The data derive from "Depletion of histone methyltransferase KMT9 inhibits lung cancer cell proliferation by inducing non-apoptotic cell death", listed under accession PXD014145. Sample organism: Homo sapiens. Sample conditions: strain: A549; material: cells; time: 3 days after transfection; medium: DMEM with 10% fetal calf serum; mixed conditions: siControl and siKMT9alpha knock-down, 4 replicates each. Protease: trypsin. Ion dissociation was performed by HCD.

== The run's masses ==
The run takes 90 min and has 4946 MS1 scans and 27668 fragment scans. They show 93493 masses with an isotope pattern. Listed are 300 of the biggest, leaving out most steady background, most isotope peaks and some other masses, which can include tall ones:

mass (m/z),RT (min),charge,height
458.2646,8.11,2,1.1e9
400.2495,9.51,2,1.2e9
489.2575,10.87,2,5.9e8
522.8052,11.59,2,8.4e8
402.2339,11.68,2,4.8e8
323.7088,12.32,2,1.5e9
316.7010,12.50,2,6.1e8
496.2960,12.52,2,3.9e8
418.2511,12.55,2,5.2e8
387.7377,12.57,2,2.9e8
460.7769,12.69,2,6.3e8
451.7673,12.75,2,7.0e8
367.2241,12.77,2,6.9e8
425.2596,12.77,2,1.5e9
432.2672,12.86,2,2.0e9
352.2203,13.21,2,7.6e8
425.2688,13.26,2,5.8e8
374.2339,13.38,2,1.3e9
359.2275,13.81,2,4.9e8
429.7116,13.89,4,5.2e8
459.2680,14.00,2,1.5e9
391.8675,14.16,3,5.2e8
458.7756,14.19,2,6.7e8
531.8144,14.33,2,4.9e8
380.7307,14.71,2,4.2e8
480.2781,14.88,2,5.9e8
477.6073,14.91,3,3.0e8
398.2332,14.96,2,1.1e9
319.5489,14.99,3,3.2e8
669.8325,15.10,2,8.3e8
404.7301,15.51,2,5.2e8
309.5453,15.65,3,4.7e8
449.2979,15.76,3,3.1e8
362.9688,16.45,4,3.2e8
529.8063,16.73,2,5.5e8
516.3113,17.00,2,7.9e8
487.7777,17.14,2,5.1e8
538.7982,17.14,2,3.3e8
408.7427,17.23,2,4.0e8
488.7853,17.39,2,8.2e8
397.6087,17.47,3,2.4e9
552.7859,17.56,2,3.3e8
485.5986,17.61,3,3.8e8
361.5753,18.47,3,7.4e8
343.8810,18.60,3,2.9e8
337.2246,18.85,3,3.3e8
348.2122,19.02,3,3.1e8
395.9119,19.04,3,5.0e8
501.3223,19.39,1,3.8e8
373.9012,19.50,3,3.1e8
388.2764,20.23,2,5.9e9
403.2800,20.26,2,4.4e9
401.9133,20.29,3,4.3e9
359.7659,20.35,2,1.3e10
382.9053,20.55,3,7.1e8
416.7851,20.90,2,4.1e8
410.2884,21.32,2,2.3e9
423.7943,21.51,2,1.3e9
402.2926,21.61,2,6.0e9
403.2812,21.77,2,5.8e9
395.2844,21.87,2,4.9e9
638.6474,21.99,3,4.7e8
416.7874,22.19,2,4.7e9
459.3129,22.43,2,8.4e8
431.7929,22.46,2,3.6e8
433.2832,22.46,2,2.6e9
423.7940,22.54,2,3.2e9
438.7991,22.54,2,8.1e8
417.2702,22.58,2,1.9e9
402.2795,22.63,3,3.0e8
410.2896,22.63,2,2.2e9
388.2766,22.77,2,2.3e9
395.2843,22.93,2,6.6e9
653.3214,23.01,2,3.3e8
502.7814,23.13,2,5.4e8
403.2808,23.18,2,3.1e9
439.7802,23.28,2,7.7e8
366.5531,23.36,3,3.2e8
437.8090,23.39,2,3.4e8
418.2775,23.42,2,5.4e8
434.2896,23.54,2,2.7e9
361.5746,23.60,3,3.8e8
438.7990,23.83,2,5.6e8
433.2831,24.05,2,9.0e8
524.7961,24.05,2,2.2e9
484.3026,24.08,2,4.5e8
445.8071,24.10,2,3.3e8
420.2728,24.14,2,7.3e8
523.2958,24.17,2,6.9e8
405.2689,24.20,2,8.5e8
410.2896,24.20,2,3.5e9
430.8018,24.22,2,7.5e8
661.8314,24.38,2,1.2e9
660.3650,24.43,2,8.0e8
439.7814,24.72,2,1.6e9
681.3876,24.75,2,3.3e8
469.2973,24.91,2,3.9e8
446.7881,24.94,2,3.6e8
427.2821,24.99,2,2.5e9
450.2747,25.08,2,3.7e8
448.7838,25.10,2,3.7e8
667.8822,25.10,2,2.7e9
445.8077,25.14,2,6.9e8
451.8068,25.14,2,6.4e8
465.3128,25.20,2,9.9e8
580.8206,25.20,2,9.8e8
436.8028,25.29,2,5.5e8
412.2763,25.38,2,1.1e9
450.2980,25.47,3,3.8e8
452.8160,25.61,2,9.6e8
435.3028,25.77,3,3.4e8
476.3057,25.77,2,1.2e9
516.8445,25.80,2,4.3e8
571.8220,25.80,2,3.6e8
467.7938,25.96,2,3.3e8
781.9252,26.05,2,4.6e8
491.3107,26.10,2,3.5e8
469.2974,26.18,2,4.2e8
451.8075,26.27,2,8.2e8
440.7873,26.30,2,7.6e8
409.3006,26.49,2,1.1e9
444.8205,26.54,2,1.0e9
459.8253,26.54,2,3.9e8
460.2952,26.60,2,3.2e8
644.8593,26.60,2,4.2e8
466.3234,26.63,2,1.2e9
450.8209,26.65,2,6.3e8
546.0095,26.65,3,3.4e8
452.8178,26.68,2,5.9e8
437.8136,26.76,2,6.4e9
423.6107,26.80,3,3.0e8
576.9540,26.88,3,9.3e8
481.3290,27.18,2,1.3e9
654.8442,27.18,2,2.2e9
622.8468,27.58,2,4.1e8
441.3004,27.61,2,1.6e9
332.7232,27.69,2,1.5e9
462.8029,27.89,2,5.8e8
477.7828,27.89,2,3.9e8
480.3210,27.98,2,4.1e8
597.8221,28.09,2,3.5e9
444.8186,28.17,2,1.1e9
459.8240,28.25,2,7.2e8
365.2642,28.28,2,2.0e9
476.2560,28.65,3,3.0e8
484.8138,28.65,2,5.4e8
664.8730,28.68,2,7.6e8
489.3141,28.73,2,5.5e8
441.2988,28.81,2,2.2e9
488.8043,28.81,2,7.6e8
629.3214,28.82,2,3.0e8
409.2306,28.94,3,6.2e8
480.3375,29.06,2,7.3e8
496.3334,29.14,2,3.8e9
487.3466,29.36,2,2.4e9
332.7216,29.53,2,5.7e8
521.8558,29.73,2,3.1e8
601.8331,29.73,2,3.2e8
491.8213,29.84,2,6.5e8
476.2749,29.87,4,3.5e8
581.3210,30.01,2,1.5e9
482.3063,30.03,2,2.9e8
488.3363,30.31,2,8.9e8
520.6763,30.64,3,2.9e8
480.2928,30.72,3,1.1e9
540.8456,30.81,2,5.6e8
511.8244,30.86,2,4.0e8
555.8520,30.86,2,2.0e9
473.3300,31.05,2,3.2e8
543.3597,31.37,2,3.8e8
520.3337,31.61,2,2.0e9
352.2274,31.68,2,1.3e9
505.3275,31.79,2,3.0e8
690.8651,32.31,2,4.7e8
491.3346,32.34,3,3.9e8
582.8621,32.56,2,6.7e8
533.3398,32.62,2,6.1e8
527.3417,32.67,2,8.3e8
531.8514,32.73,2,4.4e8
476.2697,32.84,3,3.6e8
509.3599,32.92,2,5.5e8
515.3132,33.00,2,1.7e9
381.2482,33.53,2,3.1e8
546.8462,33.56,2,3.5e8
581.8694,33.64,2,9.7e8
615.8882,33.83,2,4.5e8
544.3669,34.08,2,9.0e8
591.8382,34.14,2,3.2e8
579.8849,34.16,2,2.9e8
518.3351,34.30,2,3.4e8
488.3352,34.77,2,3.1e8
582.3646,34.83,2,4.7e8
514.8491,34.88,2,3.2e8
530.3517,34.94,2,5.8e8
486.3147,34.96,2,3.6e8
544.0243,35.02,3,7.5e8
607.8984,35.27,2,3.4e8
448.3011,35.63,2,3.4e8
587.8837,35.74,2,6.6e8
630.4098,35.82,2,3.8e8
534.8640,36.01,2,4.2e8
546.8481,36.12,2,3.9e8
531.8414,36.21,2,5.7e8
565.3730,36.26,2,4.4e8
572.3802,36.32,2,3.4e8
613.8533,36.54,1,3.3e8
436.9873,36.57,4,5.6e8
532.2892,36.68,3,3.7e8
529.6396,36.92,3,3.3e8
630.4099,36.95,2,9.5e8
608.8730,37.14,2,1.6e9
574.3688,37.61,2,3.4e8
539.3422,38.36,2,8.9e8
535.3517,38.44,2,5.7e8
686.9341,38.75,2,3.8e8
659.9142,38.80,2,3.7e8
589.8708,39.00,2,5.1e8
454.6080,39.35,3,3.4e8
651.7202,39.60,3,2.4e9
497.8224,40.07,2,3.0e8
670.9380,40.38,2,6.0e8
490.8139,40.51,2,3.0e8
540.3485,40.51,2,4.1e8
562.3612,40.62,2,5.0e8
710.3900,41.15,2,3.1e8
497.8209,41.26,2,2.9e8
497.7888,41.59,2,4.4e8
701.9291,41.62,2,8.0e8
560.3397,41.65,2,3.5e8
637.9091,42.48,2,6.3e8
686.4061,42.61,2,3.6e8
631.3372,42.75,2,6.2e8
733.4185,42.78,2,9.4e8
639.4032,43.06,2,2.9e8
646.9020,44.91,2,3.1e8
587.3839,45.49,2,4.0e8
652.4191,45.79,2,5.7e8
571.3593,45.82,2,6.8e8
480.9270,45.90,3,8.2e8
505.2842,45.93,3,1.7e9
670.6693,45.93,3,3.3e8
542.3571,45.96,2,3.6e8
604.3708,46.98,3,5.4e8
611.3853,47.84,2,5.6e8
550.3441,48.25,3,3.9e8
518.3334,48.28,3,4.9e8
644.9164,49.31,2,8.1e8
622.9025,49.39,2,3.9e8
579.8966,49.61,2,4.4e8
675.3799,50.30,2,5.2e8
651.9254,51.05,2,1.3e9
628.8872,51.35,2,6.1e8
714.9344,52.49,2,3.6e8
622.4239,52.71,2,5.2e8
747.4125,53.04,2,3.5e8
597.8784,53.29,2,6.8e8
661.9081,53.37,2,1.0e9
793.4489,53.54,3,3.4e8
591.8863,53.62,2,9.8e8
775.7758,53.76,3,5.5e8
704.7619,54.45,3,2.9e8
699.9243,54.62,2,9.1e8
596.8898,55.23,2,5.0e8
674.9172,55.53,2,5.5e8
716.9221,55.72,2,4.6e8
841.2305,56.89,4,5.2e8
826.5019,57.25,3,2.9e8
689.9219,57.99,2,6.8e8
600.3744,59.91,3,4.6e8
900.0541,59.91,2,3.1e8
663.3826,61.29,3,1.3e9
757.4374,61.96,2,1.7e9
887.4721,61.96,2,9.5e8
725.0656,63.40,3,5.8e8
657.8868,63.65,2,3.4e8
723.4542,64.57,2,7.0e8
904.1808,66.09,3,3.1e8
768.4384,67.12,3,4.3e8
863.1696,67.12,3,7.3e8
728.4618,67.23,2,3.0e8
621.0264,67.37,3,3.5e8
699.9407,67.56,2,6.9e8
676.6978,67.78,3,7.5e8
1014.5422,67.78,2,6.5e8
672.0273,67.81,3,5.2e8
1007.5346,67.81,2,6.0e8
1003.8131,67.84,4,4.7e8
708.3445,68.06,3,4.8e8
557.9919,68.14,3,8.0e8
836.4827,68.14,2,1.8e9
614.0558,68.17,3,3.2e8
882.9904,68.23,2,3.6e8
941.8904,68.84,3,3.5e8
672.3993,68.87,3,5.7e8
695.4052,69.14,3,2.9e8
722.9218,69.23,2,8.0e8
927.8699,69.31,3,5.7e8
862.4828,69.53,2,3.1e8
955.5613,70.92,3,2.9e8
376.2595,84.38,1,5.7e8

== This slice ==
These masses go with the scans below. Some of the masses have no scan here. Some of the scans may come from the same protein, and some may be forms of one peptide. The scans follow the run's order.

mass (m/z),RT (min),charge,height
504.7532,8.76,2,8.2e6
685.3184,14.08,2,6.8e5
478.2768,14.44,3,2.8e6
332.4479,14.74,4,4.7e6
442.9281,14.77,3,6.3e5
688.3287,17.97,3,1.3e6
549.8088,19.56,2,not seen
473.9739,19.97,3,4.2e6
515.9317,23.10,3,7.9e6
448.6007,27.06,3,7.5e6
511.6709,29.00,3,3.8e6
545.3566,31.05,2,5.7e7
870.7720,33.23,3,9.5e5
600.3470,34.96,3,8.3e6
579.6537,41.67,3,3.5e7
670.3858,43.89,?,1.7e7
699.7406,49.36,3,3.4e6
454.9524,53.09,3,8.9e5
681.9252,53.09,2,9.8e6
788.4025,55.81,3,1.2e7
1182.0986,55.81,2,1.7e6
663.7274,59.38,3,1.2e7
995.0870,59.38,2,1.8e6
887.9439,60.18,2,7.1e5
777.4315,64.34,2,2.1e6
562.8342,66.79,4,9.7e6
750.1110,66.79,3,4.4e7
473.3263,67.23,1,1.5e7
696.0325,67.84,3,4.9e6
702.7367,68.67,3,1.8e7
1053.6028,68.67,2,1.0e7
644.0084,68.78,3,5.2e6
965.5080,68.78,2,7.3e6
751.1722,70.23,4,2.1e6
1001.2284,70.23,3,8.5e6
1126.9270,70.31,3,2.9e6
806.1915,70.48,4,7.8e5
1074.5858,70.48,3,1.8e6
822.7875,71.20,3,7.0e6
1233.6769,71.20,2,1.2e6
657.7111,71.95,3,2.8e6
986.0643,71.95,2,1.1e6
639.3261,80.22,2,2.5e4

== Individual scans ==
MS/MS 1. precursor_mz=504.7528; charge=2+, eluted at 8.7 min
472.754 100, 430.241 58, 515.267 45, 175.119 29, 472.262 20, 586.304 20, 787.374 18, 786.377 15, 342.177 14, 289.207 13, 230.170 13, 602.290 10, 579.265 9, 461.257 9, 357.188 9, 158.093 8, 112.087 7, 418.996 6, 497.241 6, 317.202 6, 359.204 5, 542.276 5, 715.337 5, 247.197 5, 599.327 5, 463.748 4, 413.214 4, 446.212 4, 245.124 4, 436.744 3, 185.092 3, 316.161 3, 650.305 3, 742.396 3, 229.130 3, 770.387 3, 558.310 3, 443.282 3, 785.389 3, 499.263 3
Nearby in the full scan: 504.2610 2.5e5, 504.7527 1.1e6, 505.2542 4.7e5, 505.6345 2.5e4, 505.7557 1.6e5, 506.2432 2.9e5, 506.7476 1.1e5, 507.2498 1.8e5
Identified fragments: 175.119 is y1; 359.204 is y3; 430.241 is y4; 317.202 is b1; 579.265 is b3; 650.305 is b4; 158.093 is y1-NH3; 245.124 is y2-NH3; 342.177 is y3-NH3; 413.214 is y4-NH3; 515.267 is b3-CH4SO; 586.304 is b4-CH4SO; 770.387 is b6-CH4SO; 289.207 is a1; 472.754 is precursor-CH4SO++; 112.087 is R-NH3 immonium; 230.170 is whole tag
ID: [TMT6plex]-SM[Oxidation]DAPSR - high

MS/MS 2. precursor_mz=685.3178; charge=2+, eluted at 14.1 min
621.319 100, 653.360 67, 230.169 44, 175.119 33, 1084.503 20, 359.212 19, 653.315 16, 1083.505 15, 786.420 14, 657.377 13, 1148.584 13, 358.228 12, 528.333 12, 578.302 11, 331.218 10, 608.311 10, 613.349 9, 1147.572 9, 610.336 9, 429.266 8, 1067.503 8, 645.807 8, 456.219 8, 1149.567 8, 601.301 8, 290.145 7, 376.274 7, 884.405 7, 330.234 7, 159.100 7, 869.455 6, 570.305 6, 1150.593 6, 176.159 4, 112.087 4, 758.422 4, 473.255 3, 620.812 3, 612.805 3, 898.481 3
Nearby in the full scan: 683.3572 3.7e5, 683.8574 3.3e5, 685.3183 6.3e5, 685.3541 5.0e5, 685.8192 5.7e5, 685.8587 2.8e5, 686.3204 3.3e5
Identified fragments: 175.119 is y1; 290.145 is y2; 358.228 is b1; 429.266 is b2; 528.333 is b3; 657.377 is b4; 786.420 is b5; 869.455 is b6-CH4SO; 330.234 is a1; 758.422 is a5; 653.315 is precursor-CH4SO++; 112.087 is R-NH3 immonium; 230.169 is whole tag
ID: [TMT6plex]-QAVEEM[Oxidation]M[Oxidation]DR - high

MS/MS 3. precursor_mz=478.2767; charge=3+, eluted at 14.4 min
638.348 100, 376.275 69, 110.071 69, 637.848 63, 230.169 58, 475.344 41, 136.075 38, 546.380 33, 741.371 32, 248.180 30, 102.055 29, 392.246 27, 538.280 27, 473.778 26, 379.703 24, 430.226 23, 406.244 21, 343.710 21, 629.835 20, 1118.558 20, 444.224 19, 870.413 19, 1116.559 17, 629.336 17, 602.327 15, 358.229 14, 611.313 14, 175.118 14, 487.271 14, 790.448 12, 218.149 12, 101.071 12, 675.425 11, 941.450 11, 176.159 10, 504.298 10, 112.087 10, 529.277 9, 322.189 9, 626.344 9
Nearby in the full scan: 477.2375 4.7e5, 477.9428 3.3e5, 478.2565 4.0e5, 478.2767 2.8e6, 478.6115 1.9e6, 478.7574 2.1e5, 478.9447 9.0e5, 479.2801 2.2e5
Identified fragments: 376.275 is y1; 475.344 is y2; 546.380 is y3; 675.425 is y4; 790.448 is y5; 473.778 is y6++; 358.229 is b1; 487.271 is b2; 322.189 is b3++; 379.703 is b4++; 444.224 is b5++; 529.277 is b7++; 626.344 is b3-NH3; 741.371 is b4-NH3; 870.413 is b5-NH3; 941.450 is b6-NH3; 101.071 is Q immonium; 102.055 is E immonium; 112.087 is R-NH3 immonium; 230.169 is whole tag
ID: [TMT6plex]-QERDEAVK[TMT6plex] - high

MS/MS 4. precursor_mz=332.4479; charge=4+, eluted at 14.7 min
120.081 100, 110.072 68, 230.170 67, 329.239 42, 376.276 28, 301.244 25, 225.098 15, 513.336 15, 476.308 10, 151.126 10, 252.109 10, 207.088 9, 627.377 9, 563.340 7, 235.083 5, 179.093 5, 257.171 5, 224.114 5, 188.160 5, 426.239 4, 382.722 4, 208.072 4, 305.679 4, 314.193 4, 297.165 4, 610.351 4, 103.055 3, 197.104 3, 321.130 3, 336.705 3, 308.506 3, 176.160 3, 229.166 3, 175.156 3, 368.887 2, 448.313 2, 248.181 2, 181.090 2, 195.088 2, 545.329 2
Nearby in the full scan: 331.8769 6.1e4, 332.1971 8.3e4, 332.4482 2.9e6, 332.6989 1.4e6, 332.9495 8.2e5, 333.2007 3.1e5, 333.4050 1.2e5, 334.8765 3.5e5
Identified fragments: 376.276 is y1; 513.336 is y2; 257.171 is y2++; 627.377 is y3; 314.193 is y3++; 382.722 is y4++; 426.239 is y5++; 329.239 is b1; 476.308 is b2; 563.340 is b3; 610.351 is y3-NH3; 305.679 is y3-NH3++; 545.329 is b3-H2O; 301.244 is a1; 448.313 is a2; 197.104 is int(SH-CO); 207.088 is int(SH-H2O); 224.114 is int(HN-CO); 225.098 is int(SH); 252.109 is int(HN); 110.072 is H immonium; 120.081 is F immonium; 230.170 is whole tag
ID: [TMT6plex]-VFSHNHK[TMT6plex] - high

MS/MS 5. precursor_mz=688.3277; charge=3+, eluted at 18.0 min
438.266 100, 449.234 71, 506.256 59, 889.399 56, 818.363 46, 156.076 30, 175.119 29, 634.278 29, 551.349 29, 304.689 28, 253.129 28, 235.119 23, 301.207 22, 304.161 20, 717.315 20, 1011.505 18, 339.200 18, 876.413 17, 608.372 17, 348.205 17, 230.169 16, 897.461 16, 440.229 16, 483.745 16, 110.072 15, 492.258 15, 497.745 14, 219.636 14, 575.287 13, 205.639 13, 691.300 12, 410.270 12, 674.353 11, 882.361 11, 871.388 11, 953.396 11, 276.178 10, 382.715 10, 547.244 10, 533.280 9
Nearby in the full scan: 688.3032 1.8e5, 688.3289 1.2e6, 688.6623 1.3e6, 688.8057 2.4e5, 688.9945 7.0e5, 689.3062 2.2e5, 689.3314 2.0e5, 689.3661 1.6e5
Identified fragments: 175.119 is y1; 304.161 is y2; 547.244 is y4; 634.278 is y5; 882.361 is y7; 953.396 is y8; 301.207 is b1; 438.266 is b2; 219.636 is b2++; 551.349 is b3; 276.178 is b3++; 608.372 is b4; 304.689 is b4++; 348.205 is b5++; 897.461 is b7; 449.234 is b7++; 1011.505 is b8; 506.256 is b8++; 717.315 is y6-CH4SO; 818.363 is y7-CH4SO; 889.399 is y8-CH4SO; 339.200 is b5-H2O++; 382.715 is b6-H2O++; 440.229 is b7-H2O++; 497.745 is b8-NH3++; 410.270 is a2; 110.072 is H immonium; 230.169 is whole tag
ID: [TMT6plex]-AHLGSSDNVATM[Oxidation]SNEER - high

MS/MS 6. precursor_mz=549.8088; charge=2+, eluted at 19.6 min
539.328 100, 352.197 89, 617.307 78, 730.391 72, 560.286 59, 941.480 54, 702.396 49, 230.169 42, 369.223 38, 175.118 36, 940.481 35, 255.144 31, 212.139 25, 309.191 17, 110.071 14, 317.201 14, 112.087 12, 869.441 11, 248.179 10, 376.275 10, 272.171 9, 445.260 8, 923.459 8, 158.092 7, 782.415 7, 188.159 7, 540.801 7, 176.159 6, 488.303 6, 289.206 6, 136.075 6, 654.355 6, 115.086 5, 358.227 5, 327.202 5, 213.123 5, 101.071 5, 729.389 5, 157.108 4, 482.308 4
Identified fragments: 175.118 is y1; 272.171 is y2; 369.223 is y3; 482.308 is y4; 539.328 is y5; 654.355 is y6; 782.415 is y7; 317.201 is b1; 445.260 is b2; 560.286 is b3; 617.307 is b4; 730.391 is b5; 157.108 is y1-H2O; 158.092 is y1-NH3; 255.144 is y2-NH3; 352.197 is y3-NH3; 289.206 is a1; 702.396 is a5; 540.801 is precursor-H2O++; 101.071 is Q immonium; 112.087 is R-NH3 immonium; 230.169 is whole tag
ID: [TMT6plex]-SQDGLPPR - high

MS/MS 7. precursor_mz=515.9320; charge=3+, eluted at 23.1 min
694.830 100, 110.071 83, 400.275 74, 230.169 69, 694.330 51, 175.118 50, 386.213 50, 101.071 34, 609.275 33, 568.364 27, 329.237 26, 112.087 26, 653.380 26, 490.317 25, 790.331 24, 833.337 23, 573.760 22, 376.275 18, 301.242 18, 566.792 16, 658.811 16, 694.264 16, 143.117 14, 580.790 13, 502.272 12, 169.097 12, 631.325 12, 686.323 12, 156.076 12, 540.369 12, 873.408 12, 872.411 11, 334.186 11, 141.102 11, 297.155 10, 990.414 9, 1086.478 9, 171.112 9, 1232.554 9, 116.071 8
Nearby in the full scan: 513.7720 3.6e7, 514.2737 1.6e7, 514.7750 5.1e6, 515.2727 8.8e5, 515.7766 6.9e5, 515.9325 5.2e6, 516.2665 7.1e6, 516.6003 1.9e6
Identified fragments: 175.118 is y1; 386.213 is y4; 573.760 is y11++; 609.275 is y12++; 329.237 is b1; 400.275 is b2; 568.364 is b4; 833.337 is y8-NH3; 301.242 is a1; 540.369 is a4; 297.155 is int(PAQ); 101.071 is Q immonium; 112.087 is R-NH3 immonium; 230.169 is whole tag
ID: [TMT6plex]-VAPAQPSEEGPGR plus a sodium ion in place of a proton (+21.982 Da), site not determined - low

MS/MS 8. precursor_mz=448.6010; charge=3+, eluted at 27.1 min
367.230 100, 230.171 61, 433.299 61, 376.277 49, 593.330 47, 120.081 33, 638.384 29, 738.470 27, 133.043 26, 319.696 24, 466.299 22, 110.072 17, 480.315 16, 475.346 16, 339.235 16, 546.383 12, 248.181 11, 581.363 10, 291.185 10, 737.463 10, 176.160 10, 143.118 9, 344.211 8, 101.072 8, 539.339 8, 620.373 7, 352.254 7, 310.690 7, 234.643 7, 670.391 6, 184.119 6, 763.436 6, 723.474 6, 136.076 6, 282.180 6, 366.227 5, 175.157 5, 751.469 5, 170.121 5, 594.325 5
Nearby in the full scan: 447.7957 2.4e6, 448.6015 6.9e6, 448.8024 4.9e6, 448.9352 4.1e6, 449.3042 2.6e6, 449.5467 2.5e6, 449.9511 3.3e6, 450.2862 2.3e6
Identified fragments: 376.277 is y1; 433.299 is y2; 593.330 is y3; 763.436 is y5; 367.230 is b1; 184.119 is b1++; 480.315 is b2; 581.363 is b3; 291.185 is b3++; 638.384 is b4; 319.696 is b4++; 751.469 is b5; 282.180 is b3-H2O++; 620.373 is b4-H2O; 310.690 is b4-H2O++; 339.235 is a1; 723.474 is a5; 110.072 is H immonium; 133.043 is C(cam) immonium; 230.171 is whole tag
ID: [TMT6plex]-HITGLC[Carbamidomethyl]GK[TMT6plex] - high

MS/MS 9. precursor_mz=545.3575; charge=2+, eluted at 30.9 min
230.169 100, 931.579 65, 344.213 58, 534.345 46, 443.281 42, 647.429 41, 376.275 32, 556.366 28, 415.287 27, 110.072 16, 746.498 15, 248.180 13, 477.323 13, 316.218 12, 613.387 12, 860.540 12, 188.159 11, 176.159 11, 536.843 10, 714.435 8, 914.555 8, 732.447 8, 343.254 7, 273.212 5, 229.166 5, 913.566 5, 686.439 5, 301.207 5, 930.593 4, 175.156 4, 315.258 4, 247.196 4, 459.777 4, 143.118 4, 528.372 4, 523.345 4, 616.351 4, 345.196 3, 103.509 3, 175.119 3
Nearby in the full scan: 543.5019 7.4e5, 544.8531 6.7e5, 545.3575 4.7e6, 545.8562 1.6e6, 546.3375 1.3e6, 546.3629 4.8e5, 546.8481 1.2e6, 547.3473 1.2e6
Identified fragments: 376.275 is y1; 477.323 is y2; 534.345 is y3; 647.429 is y4; 301.207 is b1; 443.281 is b3; 556.366 is b4; 613.387 is b5; 714.435 is b6; 273.212 is a1; 415.287 is a3; 528.372 is a4; 686.439 is a6; 536.843 is precursor-NH3++; 230.169 is whole tag
ID: [TMT6plex]-AAALGTK[TMT6plex] - high

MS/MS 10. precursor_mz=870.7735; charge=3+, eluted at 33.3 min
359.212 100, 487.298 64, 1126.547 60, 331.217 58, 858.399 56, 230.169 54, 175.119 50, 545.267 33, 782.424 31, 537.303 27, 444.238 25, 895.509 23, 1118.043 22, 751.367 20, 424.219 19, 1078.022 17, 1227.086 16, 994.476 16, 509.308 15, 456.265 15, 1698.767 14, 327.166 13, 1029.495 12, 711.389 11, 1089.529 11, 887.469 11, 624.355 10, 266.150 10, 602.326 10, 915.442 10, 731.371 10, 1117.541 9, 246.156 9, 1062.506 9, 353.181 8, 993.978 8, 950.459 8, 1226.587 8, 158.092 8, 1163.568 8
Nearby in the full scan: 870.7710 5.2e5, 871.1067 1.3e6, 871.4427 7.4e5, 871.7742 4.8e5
Identified fragments: 175.119 is y1; 246.156 is y2; 487.298 is y5; 602.326 is y6; 731.371 is y7; 887.469 is y8; 444.238 is y8++; 1089.529 is y10; 545.267 is y10++; 858.399 is y17++; 950.459 is y19++; 993.978 is y20++; 1029.495 is y21++; 1078.022 is y22++; 1126.547 is y23++; 751.367 is y23+++; 359.212 is b1; 456.265 is b2; 624.355 is b4; 711.389 is b5; 782.424 is b6; 895.509 is b7; 1062.506 is b19++; 158.092 is y1-NH3; 1698.767 is y17-NH3; 1117.541 is y23-H2O++; 1118.043 is y23-NH3++; 331.217 is a1; 266.150 is int(PPA); 327.166 is int(PASA); 353.181 is int(PPAS); 424.219 is int(PPASA); 537.303 is int(PPASAL); 230.169 is whole tag; 994.476 is y20++ iso1
ID: [TMT6plex]-EPPASALPGSQAADSDREDAAVAR - high

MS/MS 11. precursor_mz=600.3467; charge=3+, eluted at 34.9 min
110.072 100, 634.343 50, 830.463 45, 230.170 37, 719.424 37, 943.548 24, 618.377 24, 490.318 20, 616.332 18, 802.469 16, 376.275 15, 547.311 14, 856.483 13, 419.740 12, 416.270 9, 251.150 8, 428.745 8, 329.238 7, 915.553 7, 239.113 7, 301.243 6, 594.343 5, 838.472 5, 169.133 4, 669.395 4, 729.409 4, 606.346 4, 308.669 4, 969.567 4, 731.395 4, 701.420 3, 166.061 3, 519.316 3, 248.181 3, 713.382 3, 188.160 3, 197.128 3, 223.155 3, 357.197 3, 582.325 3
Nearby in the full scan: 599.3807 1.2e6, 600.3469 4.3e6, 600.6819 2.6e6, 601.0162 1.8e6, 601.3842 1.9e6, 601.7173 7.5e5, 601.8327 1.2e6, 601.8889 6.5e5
Identified fragments: 376.275 is y1; 490.318 is y2; 618.377 is y3; 719.424 is y4; 856.483 is y5; 428.745 is y5++; 969.567 is y6; 329.238 is b1; 416.270 is b2; 547.311 is b3; 634.343 is b4; 731.395 is b5; 830.463 is b6; 943.548 is b7; 701.420 is y4-H2O; 838.472 is y5-H2O; 419.740 is y5-H2O++; 616.332 is b4-H2O; 713.382 is b5-H2O; 582.325 is b9-H2O++; 301.243 is a1; 519.316 is a3; 606.346 is a4; 802.469 is a6; 915.553 is a7; 594.343 is precursor-H2O+++; 169.133 is int(PV-CO); 197.128 is int(PV); 223.155 is int(LH-CO); 239.113 is int(HT); 251.150 is int(LH); 110.072 is H immonium; 230.170 is whole tag
ID: [TMT6plex]-VSMSPVLHTQNK[TMT6plex] - high

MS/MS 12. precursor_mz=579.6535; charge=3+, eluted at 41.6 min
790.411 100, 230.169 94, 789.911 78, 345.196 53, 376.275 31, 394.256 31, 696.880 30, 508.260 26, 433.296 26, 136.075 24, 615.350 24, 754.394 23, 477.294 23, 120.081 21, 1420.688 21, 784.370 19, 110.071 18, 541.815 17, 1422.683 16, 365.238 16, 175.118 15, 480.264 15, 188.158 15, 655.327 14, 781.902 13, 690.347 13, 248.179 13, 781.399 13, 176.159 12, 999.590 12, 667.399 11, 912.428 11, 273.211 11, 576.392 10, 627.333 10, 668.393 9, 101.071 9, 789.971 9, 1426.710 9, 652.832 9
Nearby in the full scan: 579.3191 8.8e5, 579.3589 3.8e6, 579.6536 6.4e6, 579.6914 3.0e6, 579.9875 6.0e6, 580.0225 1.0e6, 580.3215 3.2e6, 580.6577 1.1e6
Identified fragments: no assignments
ID: not identified

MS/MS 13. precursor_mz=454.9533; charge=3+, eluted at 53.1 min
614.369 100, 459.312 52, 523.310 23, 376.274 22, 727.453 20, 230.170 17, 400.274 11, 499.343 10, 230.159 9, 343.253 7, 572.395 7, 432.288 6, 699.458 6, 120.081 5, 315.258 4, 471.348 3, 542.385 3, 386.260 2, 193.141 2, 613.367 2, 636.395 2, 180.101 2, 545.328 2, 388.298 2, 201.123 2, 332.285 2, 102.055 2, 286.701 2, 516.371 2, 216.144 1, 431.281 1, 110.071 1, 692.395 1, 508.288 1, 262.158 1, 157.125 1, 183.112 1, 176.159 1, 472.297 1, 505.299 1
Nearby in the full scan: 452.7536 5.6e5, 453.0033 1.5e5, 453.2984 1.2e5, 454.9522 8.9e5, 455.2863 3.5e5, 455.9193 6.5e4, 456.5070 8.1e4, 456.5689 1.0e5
Identified fragments: 376.274 is y1; 523.310 is y2; 262.158 is y2++; 636.395 is y3; 343.253 is b1; 400.274 is b2; 499.343 is b3; 614.369 is b4; 727.453 is b5; 459.312 is y2-CH4SO; 505.299 is y2-H2O; 230.159 is y2-CH4SO++; 572.395 is y3-CH4SO; 315.258 is a1; 471.348 is a3; 699.458 is a5; 230.170 is whole tag
ID: [TMT6plex]-IGVDLIM[Oxidation]K[TMT6plex] - high

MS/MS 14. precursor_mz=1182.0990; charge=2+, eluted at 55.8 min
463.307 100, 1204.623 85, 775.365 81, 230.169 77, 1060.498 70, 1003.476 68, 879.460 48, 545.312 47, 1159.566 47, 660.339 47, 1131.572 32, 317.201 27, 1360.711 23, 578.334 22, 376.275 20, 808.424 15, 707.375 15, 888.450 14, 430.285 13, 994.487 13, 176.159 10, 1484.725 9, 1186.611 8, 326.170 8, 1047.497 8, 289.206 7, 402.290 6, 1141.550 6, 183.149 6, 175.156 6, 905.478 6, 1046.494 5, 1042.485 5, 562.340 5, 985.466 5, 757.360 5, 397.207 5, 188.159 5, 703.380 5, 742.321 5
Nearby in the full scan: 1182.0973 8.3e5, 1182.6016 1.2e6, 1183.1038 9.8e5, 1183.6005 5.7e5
Identified fragments: 376.275 is y1; 463.307 is y2; 578.334 is y3; 707.375 is y4; 808.424 is y5; 879.460 is y6; 994.487 is y7; 1204.623 is y9; 1360.711 is y11; 317.201 is b1; 430.285 is b2; 545.312 is b3; 660.339 is b4; 775.365 is b5; 888.450 is b6; 1003.476 is b7; 1060.498 is b8; 1159.566 is b9; 1484.725 is b12; 1186.611 is y9-H2O; 757.360 is b5-H2O; 985.466 is b7-H2O; 1042.485 is b8-H2O; 1141.550 is b9-H2O; 289.206 is a1; 402.290 is a2; 1131.572 is a9; 326.170 is int(PLD); 397.207 is int(PLDA); 230.169 is whole tag
ID: [TMT6plex]-SLDDDLDGVPLDATEDSK[TMT6plex] - high

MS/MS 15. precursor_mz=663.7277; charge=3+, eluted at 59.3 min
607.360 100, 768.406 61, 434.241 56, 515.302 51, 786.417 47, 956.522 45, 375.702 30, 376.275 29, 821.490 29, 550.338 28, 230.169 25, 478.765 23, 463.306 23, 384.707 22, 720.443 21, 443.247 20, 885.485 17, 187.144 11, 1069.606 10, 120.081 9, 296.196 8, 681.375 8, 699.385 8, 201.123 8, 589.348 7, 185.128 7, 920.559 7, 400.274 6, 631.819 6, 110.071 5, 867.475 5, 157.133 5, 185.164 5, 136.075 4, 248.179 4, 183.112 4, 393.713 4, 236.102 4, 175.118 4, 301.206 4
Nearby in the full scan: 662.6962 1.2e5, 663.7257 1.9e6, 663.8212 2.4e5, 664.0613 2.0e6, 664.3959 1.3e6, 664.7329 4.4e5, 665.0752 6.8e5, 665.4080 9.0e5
Identified fragments: 376.275 is y1; 463.306 is y2; 550.338 is y3; 607.360 is y4; 720.443 is y5; 821.490 is y6; 920.559 is y7; 301.206 is b1; 400.274 is b2; 515.302 is b3; 699.385 is b5; 786.417 is b6; 885.485 is b7; 956.522 is b8; 1069.606 is b9; 589.348 is y4-H2O; 681.375 is b5-H2O; 768.406 is b6-H2O; 867.475 is b7-H2O; 157.133 is int(AL-CO); 183.112 is int(VT-H2O); 185.128 is int(AL); 201.123 is int(VT); 230.169 is whole tag
ID: [TMT6plex]-AVDPSSVALVTLGSSK[TMT6plex] - high

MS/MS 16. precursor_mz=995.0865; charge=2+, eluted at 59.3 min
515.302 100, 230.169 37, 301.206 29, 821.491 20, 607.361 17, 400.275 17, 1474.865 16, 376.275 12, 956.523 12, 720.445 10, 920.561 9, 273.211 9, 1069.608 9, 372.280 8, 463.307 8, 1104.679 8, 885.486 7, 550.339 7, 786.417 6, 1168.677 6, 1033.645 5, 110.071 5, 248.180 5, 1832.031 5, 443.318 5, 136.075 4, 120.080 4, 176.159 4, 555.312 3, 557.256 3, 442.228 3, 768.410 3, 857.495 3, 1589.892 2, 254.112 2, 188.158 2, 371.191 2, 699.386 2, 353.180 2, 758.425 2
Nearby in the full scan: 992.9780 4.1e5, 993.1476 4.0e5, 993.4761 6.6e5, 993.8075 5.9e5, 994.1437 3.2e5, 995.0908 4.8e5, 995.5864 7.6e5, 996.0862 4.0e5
The same neutral mass as scan 15, in a different charge state and at about the same time. The peaks in common include that scan's b9, y1, y2, y3, y4, y5, y6 and y7.
Identified fragments: 376.275 is y1; 463.307 is y2; 550.339 is y3; 607.361 is y4; 720.445 is y5; 821.491 is y6; 920.561 is y7; 1033.645 is y8; 1104.679 is y9; 1474.865 is y13; 1589.892 is y14; 301.206 is b1; 400.275 is b2; 515.302 is b3; 699.386 is b5; 786.417 is b6; 885.486 is b7; 956.523 is b8; 1069.608 is b9; 1168.677 is b10; 768.410 is b6-H2O; 273.211 is a1; 372.280 is a2; 758.425 is a6; 857.495 is a7; 371.191 is int(PSSV); 442.228 is int(PSSVA); 555.312 is int(PSSVAL); 230.169 is whole tag
ID: [TMT6plex]-AVDPSSVALVTLGSSK[TMT6plex] - high

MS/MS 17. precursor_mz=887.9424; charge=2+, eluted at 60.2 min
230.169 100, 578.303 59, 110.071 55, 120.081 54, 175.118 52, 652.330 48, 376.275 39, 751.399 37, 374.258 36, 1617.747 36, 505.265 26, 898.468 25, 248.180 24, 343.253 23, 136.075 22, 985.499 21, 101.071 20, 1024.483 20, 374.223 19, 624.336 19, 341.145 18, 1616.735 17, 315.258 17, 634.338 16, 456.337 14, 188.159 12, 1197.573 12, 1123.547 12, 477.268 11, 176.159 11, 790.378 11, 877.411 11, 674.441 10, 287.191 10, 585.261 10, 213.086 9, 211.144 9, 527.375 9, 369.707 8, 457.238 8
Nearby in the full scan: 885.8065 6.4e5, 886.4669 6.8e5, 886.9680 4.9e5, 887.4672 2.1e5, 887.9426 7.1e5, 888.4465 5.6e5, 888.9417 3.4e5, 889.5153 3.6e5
Identified fragments: 175.118 is y1; 578.303 is y4; 790.378 is y6; 877.411 is y7; 1024.483 is y8; 1123.547 is y9; 287.191 is b1; 374.223 is b2; 505.265 is b3; 652.330 is b4; 751.399 is b5; 898.468 is b6; 985.499 is b7; 1197.573 is b9; 477.268 is a3; 624.336 is a4; 213.086 is int(PD); 341.145 is int(PDQ); 101.071 is Q immonium; 120.081 is F immonium; 230.169 is whole tag
ID: [TMT6plex]-GSMFVFSPDQFQR - high

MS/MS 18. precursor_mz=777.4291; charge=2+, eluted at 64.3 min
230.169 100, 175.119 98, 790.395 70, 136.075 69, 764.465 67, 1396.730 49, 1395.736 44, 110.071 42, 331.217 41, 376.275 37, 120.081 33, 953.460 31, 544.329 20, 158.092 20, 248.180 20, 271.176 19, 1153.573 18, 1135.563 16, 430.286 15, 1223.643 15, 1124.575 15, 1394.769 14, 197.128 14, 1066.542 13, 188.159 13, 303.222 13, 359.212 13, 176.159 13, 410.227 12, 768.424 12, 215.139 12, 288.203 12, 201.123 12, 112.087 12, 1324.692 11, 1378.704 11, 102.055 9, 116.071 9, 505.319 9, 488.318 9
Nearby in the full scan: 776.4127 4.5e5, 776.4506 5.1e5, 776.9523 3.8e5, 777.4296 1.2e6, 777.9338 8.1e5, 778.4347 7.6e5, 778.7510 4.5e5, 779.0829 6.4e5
Identified fragments: 175.119 is y1; 288.203 is y2; 488.318 is y4; 764.465 is y6; 1124.575 is y9; 1223.643 is y10; 331.217 is b1; 430.286 is b2; 544.329 is b3; 790.395 is b5; 953.460 is b6; 1066.542 is b7; 1153.573 is b8; 158.092 is y1-NH3; 271.176 is y2-NH3; 1135.563 is b8-H2O; 303.222 is a1; 768.424 is precursor-H2O++; 201.123 is int(LS); 112.087 is R-NH3 immonium; 136.075 is Y immonium; 230.169 is whole tag
ID: [TMT6plex]-TVNMDYLSLLR - high

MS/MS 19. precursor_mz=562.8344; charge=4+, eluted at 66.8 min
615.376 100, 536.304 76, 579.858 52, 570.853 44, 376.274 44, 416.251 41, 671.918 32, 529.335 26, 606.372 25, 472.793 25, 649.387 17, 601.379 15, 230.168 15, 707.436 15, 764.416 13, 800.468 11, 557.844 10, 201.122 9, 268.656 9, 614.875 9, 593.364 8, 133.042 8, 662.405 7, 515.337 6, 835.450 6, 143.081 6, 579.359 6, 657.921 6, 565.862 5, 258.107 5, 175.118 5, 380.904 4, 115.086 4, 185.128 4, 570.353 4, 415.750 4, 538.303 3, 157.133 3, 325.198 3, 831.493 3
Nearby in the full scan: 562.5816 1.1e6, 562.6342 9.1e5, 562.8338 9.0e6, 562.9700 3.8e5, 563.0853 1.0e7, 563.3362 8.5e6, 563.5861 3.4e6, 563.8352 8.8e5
Identified fragments: 376.274 is y1; 536.304 is y2; 268.656 is y2++; 649.387 is y3; 325.198 is y3++; 764.416 is y4; 835.450 is y5; 831.493 is b3; 416.251 is b3++; 472.793 is b4++; 529.335 is b5++; 579.858 is b6++; 615.376 is b7++; 671.918 is b8++; 707.436 is b9++; 800.468 is b11++; 570.853 is b6-H2O++; 606.372 is b7-H2O++; 115.086 is int(AA-CO); 143.081 is int(AA); 157.133 is int(AI-CO); 185.128 is int(AI); 258.107 is int(AAD); 133.042 is C(cam) immonium; 230.168 is whole tag
ID: [TMT6plex]-EK[TMT6plex]DILTAIAADLC[Carbamidomethyl]K[TMT6plex] - high

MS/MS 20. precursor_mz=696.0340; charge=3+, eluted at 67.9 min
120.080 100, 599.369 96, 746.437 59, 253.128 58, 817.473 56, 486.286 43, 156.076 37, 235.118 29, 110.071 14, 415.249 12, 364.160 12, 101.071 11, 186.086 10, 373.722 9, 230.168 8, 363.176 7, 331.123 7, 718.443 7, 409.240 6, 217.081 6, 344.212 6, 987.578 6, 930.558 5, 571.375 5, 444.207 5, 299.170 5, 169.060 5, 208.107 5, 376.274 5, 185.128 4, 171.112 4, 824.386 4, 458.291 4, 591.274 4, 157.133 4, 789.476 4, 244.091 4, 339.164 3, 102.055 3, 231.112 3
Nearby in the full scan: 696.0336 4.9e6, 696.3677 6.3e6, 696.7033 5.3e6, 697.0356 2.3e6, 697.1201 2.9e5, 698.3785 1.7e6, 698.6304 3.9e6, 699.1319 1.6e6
Identified fragments: 156.076 is y1; 253.128 is y2; 824.386 is y7; 344.212 is b1; 415.249 is b2; 486.286 is b3; 599.369 is b4; 746.437 is b5; 817.473 is b6; 930.558 is b7; 987.578 is b8; 235.118 is y2-H2O; 363.176 is y3-H2O; 364.160 is y3-NH3; 458.291 is a3; 571.375 is a4; 718.443 is a5; 789.476 is a6; 157.133 is int(AL-CO); 171.112 is int(LG); 185.128 is int(AL); 186.086 is int(GQ); 217.081 is int(SE); 244.091 is int(EN); 299.170 is int(LGQ); 331.123 is int(SEN); 444.207 is int(SENL); 101.071 is Q immonium; 102.055 is E immonium; 110.071 is H immonium; 120.080 is F immonium; 230.168 is whole tag
ID: [TMT6plex]-NAALFALGQFSENLQPH - high

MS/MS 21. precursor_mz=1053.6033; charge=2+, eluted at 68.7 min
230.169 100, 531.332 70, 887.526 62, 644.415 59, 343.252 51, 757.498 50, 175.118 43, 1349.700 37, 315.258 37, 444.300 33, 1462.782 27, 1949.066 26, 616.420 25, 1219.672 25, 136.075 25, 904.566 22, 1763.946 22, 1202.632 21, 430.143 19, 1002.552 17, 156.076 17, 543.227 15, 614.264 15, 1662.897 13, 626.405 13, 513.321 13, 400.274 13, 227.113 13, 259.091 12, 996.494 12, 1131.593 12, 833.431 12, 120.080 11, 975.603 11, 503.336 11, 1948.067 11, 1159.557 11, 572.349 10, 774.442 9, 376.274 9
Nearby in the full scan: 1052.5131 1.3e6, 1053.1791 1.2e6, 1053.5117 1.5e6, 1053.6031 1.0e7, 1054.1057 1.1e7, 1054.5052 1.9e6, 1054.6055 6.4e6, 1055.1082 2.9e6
Identified fragments: 175.118 is y1; 572.349 is y5; 774.442 is y7; 887.526 is y8; 1002.552 is y9; 1131.593 is y10; 1202.632 is y11; 1349.700 is y12; 1462.782 is y13; 1662.897 is y15; 1763.946 is y16; 343.252 is b1; 444.300 is b2; 531.332 is b3; 644.415 is b4; 757.498 is b5; 904.566 is b6; 975.603 is b7; 1219.672 is b9; 513.321 is b3-H2O; 626.405 is b4-H2O; 315.258 is a1; 503.336 is a3; 616.420 is a4; 120.080 is F immonium; 230.169 is whole tag
ID: [TMT6plex]-LTSIIFAEDITTGQVLR - high

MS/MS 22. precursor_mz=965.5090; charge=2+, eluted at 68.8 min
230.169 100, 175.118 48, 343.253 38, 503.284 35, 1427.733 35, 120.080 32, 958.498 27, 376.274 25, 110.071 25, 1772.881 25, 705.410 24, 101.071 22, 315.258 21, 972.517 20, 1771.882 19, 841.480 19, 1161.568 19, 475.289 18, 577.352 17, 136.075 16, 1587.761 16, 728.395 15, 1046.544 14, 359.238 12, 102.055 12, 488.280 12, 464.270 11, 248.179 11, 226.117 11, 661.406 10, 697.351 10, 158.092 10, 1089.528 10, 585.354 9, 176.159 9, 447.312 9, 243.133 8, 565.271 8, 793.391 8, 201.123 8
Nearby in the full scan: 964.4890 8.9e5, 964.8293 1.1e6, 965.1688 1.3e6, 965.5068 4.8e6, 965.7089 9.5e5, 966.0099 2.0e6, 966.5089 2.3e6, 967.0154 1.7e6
Identified fragments: 175.118 is y1; 359.238 is y3; 488.280 is y4; 958.498 is y8; 1427.733 is y12; 1587.761 is y13; 343.253 is b1; 503.284 is b2; 728.395 is b4; 841.480 is b5; 972.517 is b6; 158.092 is y1-NH3; 315.258 is a1; 475.289 is a2; 226.117 is int(PQ); 243.133 is int(LE); 101.071 is Q immonium; 102.055 is E immonium; 230.169 is whole tag
ID: [TMT6plex]-LC[Carbamidomethyl]PQLMPMLEEALR - high

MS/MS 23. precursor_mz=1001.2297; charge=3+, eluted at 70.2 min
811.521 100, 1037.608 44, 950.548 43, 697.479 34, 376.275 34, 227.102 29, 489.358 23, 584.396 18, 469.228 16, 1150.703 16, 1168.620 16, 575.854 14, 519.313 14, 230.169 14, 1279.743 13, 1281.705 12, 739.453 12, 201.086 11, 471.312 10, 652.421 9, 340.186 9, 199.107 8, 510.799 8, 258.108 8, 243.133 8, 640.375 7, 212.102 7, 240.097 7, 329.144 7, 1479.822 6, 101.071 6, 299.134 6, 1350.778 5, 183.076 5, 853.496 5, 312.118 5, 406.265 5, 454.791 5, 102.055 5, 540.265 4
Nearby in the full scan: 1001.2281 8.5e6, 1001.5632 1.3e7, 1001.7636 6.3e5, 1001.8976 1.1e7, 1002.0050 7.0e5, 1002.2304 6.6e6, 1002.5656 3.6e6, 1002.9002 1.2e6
Identified fragments: 376.275 is y1; 489.358 is y2; 652.421 is y3; 739.453 is y4; 853.496 is y5; 950.548 is y6; 1168.620 is y8; 1281.705 is y9; 471.312 is b2; 584.396 is b3; 697.479 is b4; 811.521 is b5; 1037.608 is b7; 1150.703 is b8; 1279.743 is b9; 1350.778 is b10; 1479.822 is b11; 183.076 is int(EA-H2O); 199.107 is int(PE-CO); 201.086 is int(EA); 212.102 is int(NP); 227.102 is int(PE); 240.097 is int(EQ-H2O); 243.133 is int(EI); 258.108 is int(EQ); 299.134 is int(SPN); 329.144 is int(AEQ); 340.186 is int(PEI); 469.228 is int(PEIE); 540.265 is int(PEIEA); 101.071 is Q immonium; 102.055 is E immonium; 230.169 is whole tag
ID: [TMT6plex]-LQLLNPEIEAEQILMSPNSYIK[TMT6plex] - high

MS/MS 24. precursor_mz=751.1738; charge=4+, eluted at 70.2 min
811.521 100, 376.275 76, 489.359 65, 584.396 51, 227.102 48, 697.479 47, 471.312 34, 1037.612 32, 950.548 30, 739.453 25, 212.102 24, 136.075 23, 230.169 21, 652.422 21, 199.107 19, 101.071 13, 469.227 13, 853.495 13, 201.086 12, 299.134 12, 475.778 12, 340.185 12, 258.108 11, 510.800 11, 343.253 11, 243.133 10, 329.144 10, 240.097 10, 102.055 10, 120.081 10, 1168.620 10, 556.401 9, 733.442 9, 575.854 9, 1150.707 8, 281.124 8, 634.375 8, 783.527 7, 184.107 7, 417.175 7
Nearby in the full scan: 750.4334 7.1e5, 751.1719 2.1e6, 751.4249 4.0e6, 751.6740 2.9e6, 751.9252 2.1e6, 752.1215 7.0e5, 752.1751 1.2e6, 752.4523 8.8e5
Same neutral mass as scan 23, at another charge and at about the same time. Shared peaks include that scan's b8, y1, y2, y3, y4, y5, y6 and y8.
Identified fragments: 376.275 is y1; 489.359 is y2; 652.422 is y3; 739.453 is y4; 853.495 is y5; 950.548 is y6; 475.778 is y6++; 1168.620 is y8; 343.253 is b1; 471.312 is b2; 584.396 is b3; 697.479 is b4; 811.521 is b5; 1037.612 is b7; 1150.707 is b8; 556.401 is a3; 783.527 is a5; 184.107 is int(NP-CO); 199.107 is int(PE-CO); 201.086 is int(EA); 212.102 is int(NP); 227.102 is int(PE); 240.097 is int(EQ-H2O); 243.133 is int(EI); 258.108 is int(EQ); 281.124 is int(SPN-H2O); 299.134 is int(SPN); 329.144 is int(AEQ); 340.185 is int(PEI); 469.227 is int(PEIE); 101.071 is Q immonium; 102.055 is E immonium; 136.075 is Y immonium; 230.169 is whole tag
ID: [TMT6plex]-LQLLNPEIEAEQILMSPNSYIK[TMT6plex] - high

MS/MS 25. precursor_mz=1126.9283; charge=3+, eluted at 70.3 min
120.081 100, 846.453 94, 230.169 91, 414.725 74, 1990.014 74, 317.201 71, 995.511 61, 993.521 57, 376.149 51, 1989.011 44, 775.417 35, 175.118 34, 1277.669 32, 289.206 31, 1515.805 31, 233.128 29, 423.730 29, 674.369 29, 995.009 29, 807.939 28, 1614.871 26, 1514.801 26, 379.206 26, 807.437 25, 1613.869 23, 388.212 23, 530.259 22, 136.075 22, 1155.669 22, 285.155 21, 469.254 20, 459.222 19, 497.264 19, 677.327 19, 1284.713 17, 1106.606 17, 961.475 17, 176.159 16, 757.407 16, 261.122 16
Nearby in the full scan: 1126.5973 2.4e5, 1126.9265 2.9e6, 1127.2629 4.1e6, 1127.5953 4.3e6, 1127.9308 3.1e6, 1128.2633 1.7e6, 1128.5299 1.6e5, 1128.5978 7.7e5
Identified fragments: 175.118 is y1; 469.254 is y3; 1155.669 is y7; 1284.713 is y8; 1514.801 is y10; 1613.869 is y11; 807.437 is y11++; 1989.011 is y14; 995.009 is y14++; 317.201 is b1; 674.369 is b4; 775.417 is b5; 846.453 is b6; 993.521 is b7; 1106.606 is b8; 1277.669 is b10; 757.407 is b5-H2O; 289.206 is a1; 233.128 is int(PY-CO); 261.122 is int(PY); 285.155 is int(LGN); 376.149 is int(PYD); 459.222 is int(PPYT); 530.259 is int(PPYTA); 677.327 is int(PPYTAF); 120.081 is F immonium; 136.075 is Y immonium; 230.169 is whole tag; 807.939 is y11++ iso1; 995.511 is y14++ iso1; 1515.805 is y10 iso1; 1614.871 is y11 iso1; 1990.014 is y14 iso1
ID: [TMT6plex]-SPPYTAFLGNLPYDVTEESIK[TMT6plex]EFFR - high

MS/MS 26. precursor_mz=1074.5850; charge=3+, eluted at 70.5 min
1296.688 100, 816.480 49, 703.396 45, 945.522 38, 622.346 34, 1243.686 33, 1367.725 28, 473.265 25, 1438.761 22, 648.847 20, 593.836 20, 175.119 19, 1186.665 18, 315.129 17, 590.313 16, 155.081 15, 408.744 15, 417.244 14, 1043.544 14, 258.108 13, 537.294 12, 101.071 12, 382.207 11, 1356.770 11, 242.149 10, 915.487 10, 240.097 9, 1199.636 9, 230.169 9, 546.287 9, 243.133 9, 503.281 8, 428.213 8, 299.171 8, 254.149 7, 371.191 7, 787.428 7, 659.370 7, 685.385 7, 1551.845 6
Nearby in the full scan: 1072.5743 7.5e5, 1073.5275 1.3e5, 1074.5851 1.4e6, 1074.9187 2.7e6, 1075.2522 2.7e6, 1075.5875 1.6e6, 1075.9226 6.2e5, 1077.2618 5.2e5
Identified fragments: 175.119 is y1; 417.244 is y3; 546.287 is y4; 659.370 is y5; 787.428 is y6; 915.487 is y7; 1043.544 is y8; 1199.636 is y10; 1296.688 is y11; 648.847 is y11++; 1367.725 is y12; 1438.761 is y13; 1551.845 is y14; 503.281 is b2; 590.313 is b3; 703.396 is b4; 816.480 is b5; 945.522 is b6; 1186.665 is b8; 1243.686 is b9; 1356.770 is b10; 685.385 is b4-H2O; 155.081 is int(PG); 240.097 is int(EQ-H2O); 242.149 is int(QL); 243.133 is int(LE); 254.149 is int(PGV); 258.108 is int(EQ); 299.171 is int(QLG); 315.129 is int(AGAD); 371.191 is int(LEQ); 382.207 is int(PGVQ); 428.213 is int(EQLG); 101.071 is Q immonium; 230.169 is whole tag
ID: [TMT6plex]-SWSLLEQLGLAGADLAAPGVQQQLELER - high

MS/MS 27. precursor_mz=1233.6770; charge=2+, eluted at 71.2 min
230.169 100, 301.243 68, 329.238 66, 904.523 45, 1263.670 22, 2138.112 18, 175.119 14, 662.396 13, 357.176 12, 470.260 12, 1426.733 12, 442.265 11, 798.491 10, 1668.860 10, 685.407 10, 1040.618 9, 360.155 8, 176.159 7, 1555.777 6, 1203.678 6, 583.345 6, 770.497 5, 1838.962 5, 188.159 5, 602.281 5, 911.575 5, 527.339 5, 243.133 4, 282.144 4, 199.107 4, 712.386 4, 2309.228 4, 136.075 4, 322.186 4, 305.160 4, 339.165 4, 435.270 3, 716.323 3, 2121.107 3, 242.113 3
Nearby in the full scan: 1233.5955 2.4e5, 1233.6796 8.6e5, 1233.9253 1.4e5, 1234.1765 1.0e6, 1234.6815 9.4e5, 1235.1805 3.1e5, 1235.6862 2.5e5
Identified fragments: 175.119 is y1; 322.186 is y2; 435.270 is y3; 662.396 is y5; 904.523 is y7; 1263.670 is y10; 1426.733 is y11; 1555.777 is y12; 1668.860 is y13; 1838.962 is y15; 2138.112 is y18; 329.238 is b1; 527.339 is b3; 685.407 is b5; 798.491 is b6; 911.575 is b7; 1040.618 is b8; 1203.678 is b9; 305.160 is y2-NH3; 301.243 is a1; 770.497 is a6; 199.107 is int(PT); 243.133 is int(IE); 339.165 is int(LEN-H2O); 357.176 is int(LEN); 360.155 is int(PFD); 470.260 is int(LENI); 583.345 is int(PTTGII); 602.281 is int(PFDLE); 716.323 is int(PFDLEN); 136.075 is Y immonium; 230.169 is whole tag
ID: [TMT6plex]-VPTTGIIEYPFDLENIIFR - high

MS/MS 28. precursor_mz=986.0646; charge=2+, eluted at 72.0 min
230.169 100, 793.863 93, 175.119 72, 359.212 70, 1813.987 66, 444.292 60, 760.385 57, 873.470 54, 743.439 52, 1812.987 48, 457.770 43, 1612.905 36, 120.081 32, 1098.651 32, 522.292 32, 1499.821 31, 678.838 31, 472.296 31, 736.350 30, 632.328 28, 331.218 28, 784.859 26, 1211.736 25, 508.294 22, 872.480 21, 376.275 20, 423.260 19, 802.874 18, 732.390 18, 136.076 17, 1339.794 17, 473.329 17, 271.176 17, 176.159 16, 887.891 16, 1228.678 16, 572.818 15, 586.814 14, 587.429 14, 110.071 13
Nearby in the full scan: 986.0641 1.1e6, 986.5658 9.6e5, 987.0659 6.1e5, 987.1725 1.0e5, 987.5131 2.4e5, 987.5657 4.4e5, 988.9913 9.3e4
Identified fragments: 175.119 is y1; 444.292 is y4; 743.439 is y7; 872.480 is y8; 1098.651 is y10; 1211.736 is y11; 1339.794 is y12; 1499.821 is y13; 1612.905 is y14; 359.212 is b1; 472.296 is b2; 632.328 is b3; 760.385 is b4; 873.470 is b5; 1228.678 is b8; 271.176 is y2-NH3; 331.218 is a1; 732.390 is a4; 230.169 is whole tag
ID: [TMT6plex]-ELC[Carbamidomethyl]QLLLEGLEGVLR - high

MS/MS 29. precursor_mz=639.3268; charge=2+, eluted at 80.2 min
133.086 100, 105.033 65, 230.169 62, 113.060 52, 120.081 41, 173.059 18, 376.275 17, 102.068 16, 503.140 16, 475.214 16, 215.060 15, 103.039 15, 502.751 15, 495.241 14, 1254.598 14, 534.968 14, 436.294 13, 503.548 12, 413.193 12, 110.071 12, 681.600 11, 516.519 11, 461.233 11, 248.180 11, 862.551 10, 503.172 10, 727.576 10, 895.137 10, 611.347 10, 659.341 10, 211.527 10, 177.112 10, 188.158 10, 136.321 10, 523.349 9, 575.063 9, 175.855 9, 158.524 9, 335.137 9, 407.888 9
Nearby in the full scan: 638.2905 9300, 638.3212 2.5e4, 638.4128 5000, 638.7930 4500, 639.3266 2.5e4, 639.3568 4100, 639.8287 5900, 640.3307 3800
Identified fragments: no assignments
ID: unassigned

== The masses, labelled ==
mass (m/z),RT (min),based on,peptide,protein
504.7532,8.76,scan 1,[TMT6plex]-SM[Oxidation]DAPSR,U2SURP
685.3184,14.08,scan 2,[TMT6plex]-QAVEEM[Oxidation]M[Oxidation]DR,SHTN1
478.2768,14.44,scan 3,[TMT6plex]-QERDEAVK[TMT6plex],SHTN1
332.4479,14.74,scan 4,[TMT6plex]-VFSHNHK[TMT6plex],ALDH3A2
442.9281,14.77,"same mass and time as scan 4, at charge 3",[TMT6plex]-VFSHNHK[TMT6plex],ALDH3A2
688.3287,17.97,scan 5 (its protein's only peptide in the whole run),[TMT6plex]-AHLGSSDNVATM[Oxidation]SNEER,FAM169A (rests on one peptide)
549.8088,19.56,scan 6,[TMT6plex]-SQDGLPPR,ACOT9
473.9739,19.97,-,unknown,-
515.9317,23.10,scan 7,[TMT6plex]-VAPAQPSEEGPGR + a sodium ion in place of a proton (+21.982 Da) (site open) (only a guess),"EIF4B, if the peptide is right"
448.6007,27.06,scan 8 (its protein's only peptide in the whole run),[TMT6plex]-HITGLC[Carbamidomethyl]GK[TMT6plex],MRPS18C (rests on one peptide)
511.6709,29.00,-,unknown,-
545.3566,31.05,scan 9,[TMT6plex]-AAALGTK[TMT6plex],RFC1
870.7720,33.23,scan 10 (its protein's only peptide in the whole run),[TMT6plex]-EPPASALPGSQAADSDREDAAVAR,SNAPC3 (rests on one peptide)
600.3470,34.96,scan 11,[TMT6plex]-VSMSPVLHTQNK[TMT6plex],NUP210
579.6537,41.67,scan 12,unknown,-
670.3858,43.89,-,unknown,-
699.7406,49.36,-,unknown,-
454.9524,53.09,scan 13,[TMT6plex]-IGVDLIM[Oxidation]K[TMT6plex],EIF3F
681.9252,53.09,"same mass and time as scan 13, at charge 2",[TMT6plex]-IGVDLIM[Oxidation]K[TMT6plex],EIF3F
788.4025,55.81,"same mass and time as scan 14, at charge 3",[TMT6plex]-SLDDDLDGVPLDATEDSK[TMT6plex],U2SURP
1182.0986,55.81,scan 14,[TMT6plex]-SLDDDLDGVPLDATEDSK[TMT6plex],U2SURP
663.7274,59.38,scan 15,[TMT6plex]-AVDPSSVALVTLGSSK[TMT6plex],NUP210
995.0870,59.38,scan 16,[TMT6plex]-AVDPSSVALVTLGSSK[TMT6plex],NUP210
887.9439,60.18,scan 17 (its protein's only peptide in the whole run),[TMT6plex]-GSMFVFSPDQFQR,METTL9 (rests on one peptide)
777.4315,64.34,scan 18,[TMT6plex]-TVNMDYLSLLR,RFC1
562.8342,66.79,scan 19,[TMT6plex]-EK[TMT6plex]DILTAIAADLC[Carbamidomethyl]K[TMT6plex],ALDH3A2
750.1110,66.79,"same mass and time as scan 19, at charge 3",[TMT6plex]-EK[TMT6plex]DILTAIAADLC[Carbamidomethyl]K[TMT6plex],ALDH3A2
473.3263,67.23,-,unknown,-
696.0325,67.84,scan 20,[TMT6plex]-NAALFALGQFSENLQPH,IPO4
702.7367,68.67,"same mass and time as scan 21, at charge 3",[TMT6plex]-LTSIIFAEDITTGQVLR,NUP210
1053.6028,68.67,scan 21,[TMT6plex]-LTSIIFAEDITTGQVLR,NUP210
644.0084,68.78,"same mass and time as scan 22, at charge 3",[TMT6plex]-LC[Carbamidomethyl]PQLMPMLEEALR,IPO4
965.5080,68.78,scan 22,[TMT6plex]-LC[Carbamidomethyl]PQLMPMLEEALR,IPO4
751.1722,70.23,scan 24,[TMT6plex]-LQLLNPEIEAEQILMSPNSYIK[TMT6plex],NUP210
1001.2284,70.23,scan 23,[TMT6plex]-LQLLNPEIEAEQILMSPNSYIK[TMT6plex],NUP210
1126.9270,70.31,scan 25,[TMT6plex]-SPPYTAFLGNLPYDVTEESIK[TMT6plex]EFFR,EIF4B
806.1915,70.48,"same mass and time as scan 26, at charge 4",[TMT6plex]-SWSLLEQLGLAGADLAAPGVQQQLELER,PKN1
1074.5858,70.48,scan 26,[TMT6plex]-SWSLLEQLGLAGADLAAPGVQQQLELER,PKN1
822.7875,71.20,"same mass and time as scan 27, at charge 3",[TMT6plex]-VPTTGIIEYPFDLENIIFR,GNA11 (or a close relative)
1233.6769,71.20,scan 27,[TMT6plex]-VPTTGIIEYPFDLENIIFR,GNA11 (or a close relative)
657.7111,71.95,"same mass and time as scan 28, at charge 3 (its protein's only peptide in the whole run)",[TMT6plex]-ELC[Carbamidomethyl]QLLLEGLEGVLR,GSDMD (rests on one peptide)
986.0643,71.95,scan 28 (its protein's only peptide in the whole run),[TMT6plex]-ELC[Carbamidomethyl]QLLLEGLEGVLR,GSDMD (rests on one peptide)
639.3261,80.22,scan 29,unknown,-

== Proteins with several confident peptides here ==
- Scans 1 and 14: 2 peptides of U2 snRNP-associated SURP motif-containing protein (U2SURP, O15042). These scans cover residues 244-250 and 731-748 of its 1029 residues.
- Scans 2 and 3: 2 peptides of Shootin-1 (SHTN1, A0MZ66). These scans cover residues 43-50 and 408-416 of its 631 residues.
- Scans 4 and 19: 2 peptides of Aldehyde dehydrogenase family 3 member A2 (ALDH3A2, P51648). These scans cover residues 38-51 and 363-369 of its 485 residues.
- Scans 9 and 18: 2 peptides of Replication factor C subunit 1 (RFC1, P35251). These scans cover residues 462-468 and 993-1003 of its 1148 residues.
- Scans 11, 15, 16, 21, 23 and 24: 4 peptides of Nuclear pore membrane glycoprotein 210 (NUP210, Q8TEM1). These scans cover residues 92-108, 645-660, 1286-1307 and 1379-1390 of its 1887 residues.
- Scans 20 and 22: 2 peptides of Importin-4 (IPO4, Q8TEX9). These scans cover residues 349-362 and 412-428 of its 1081 residues.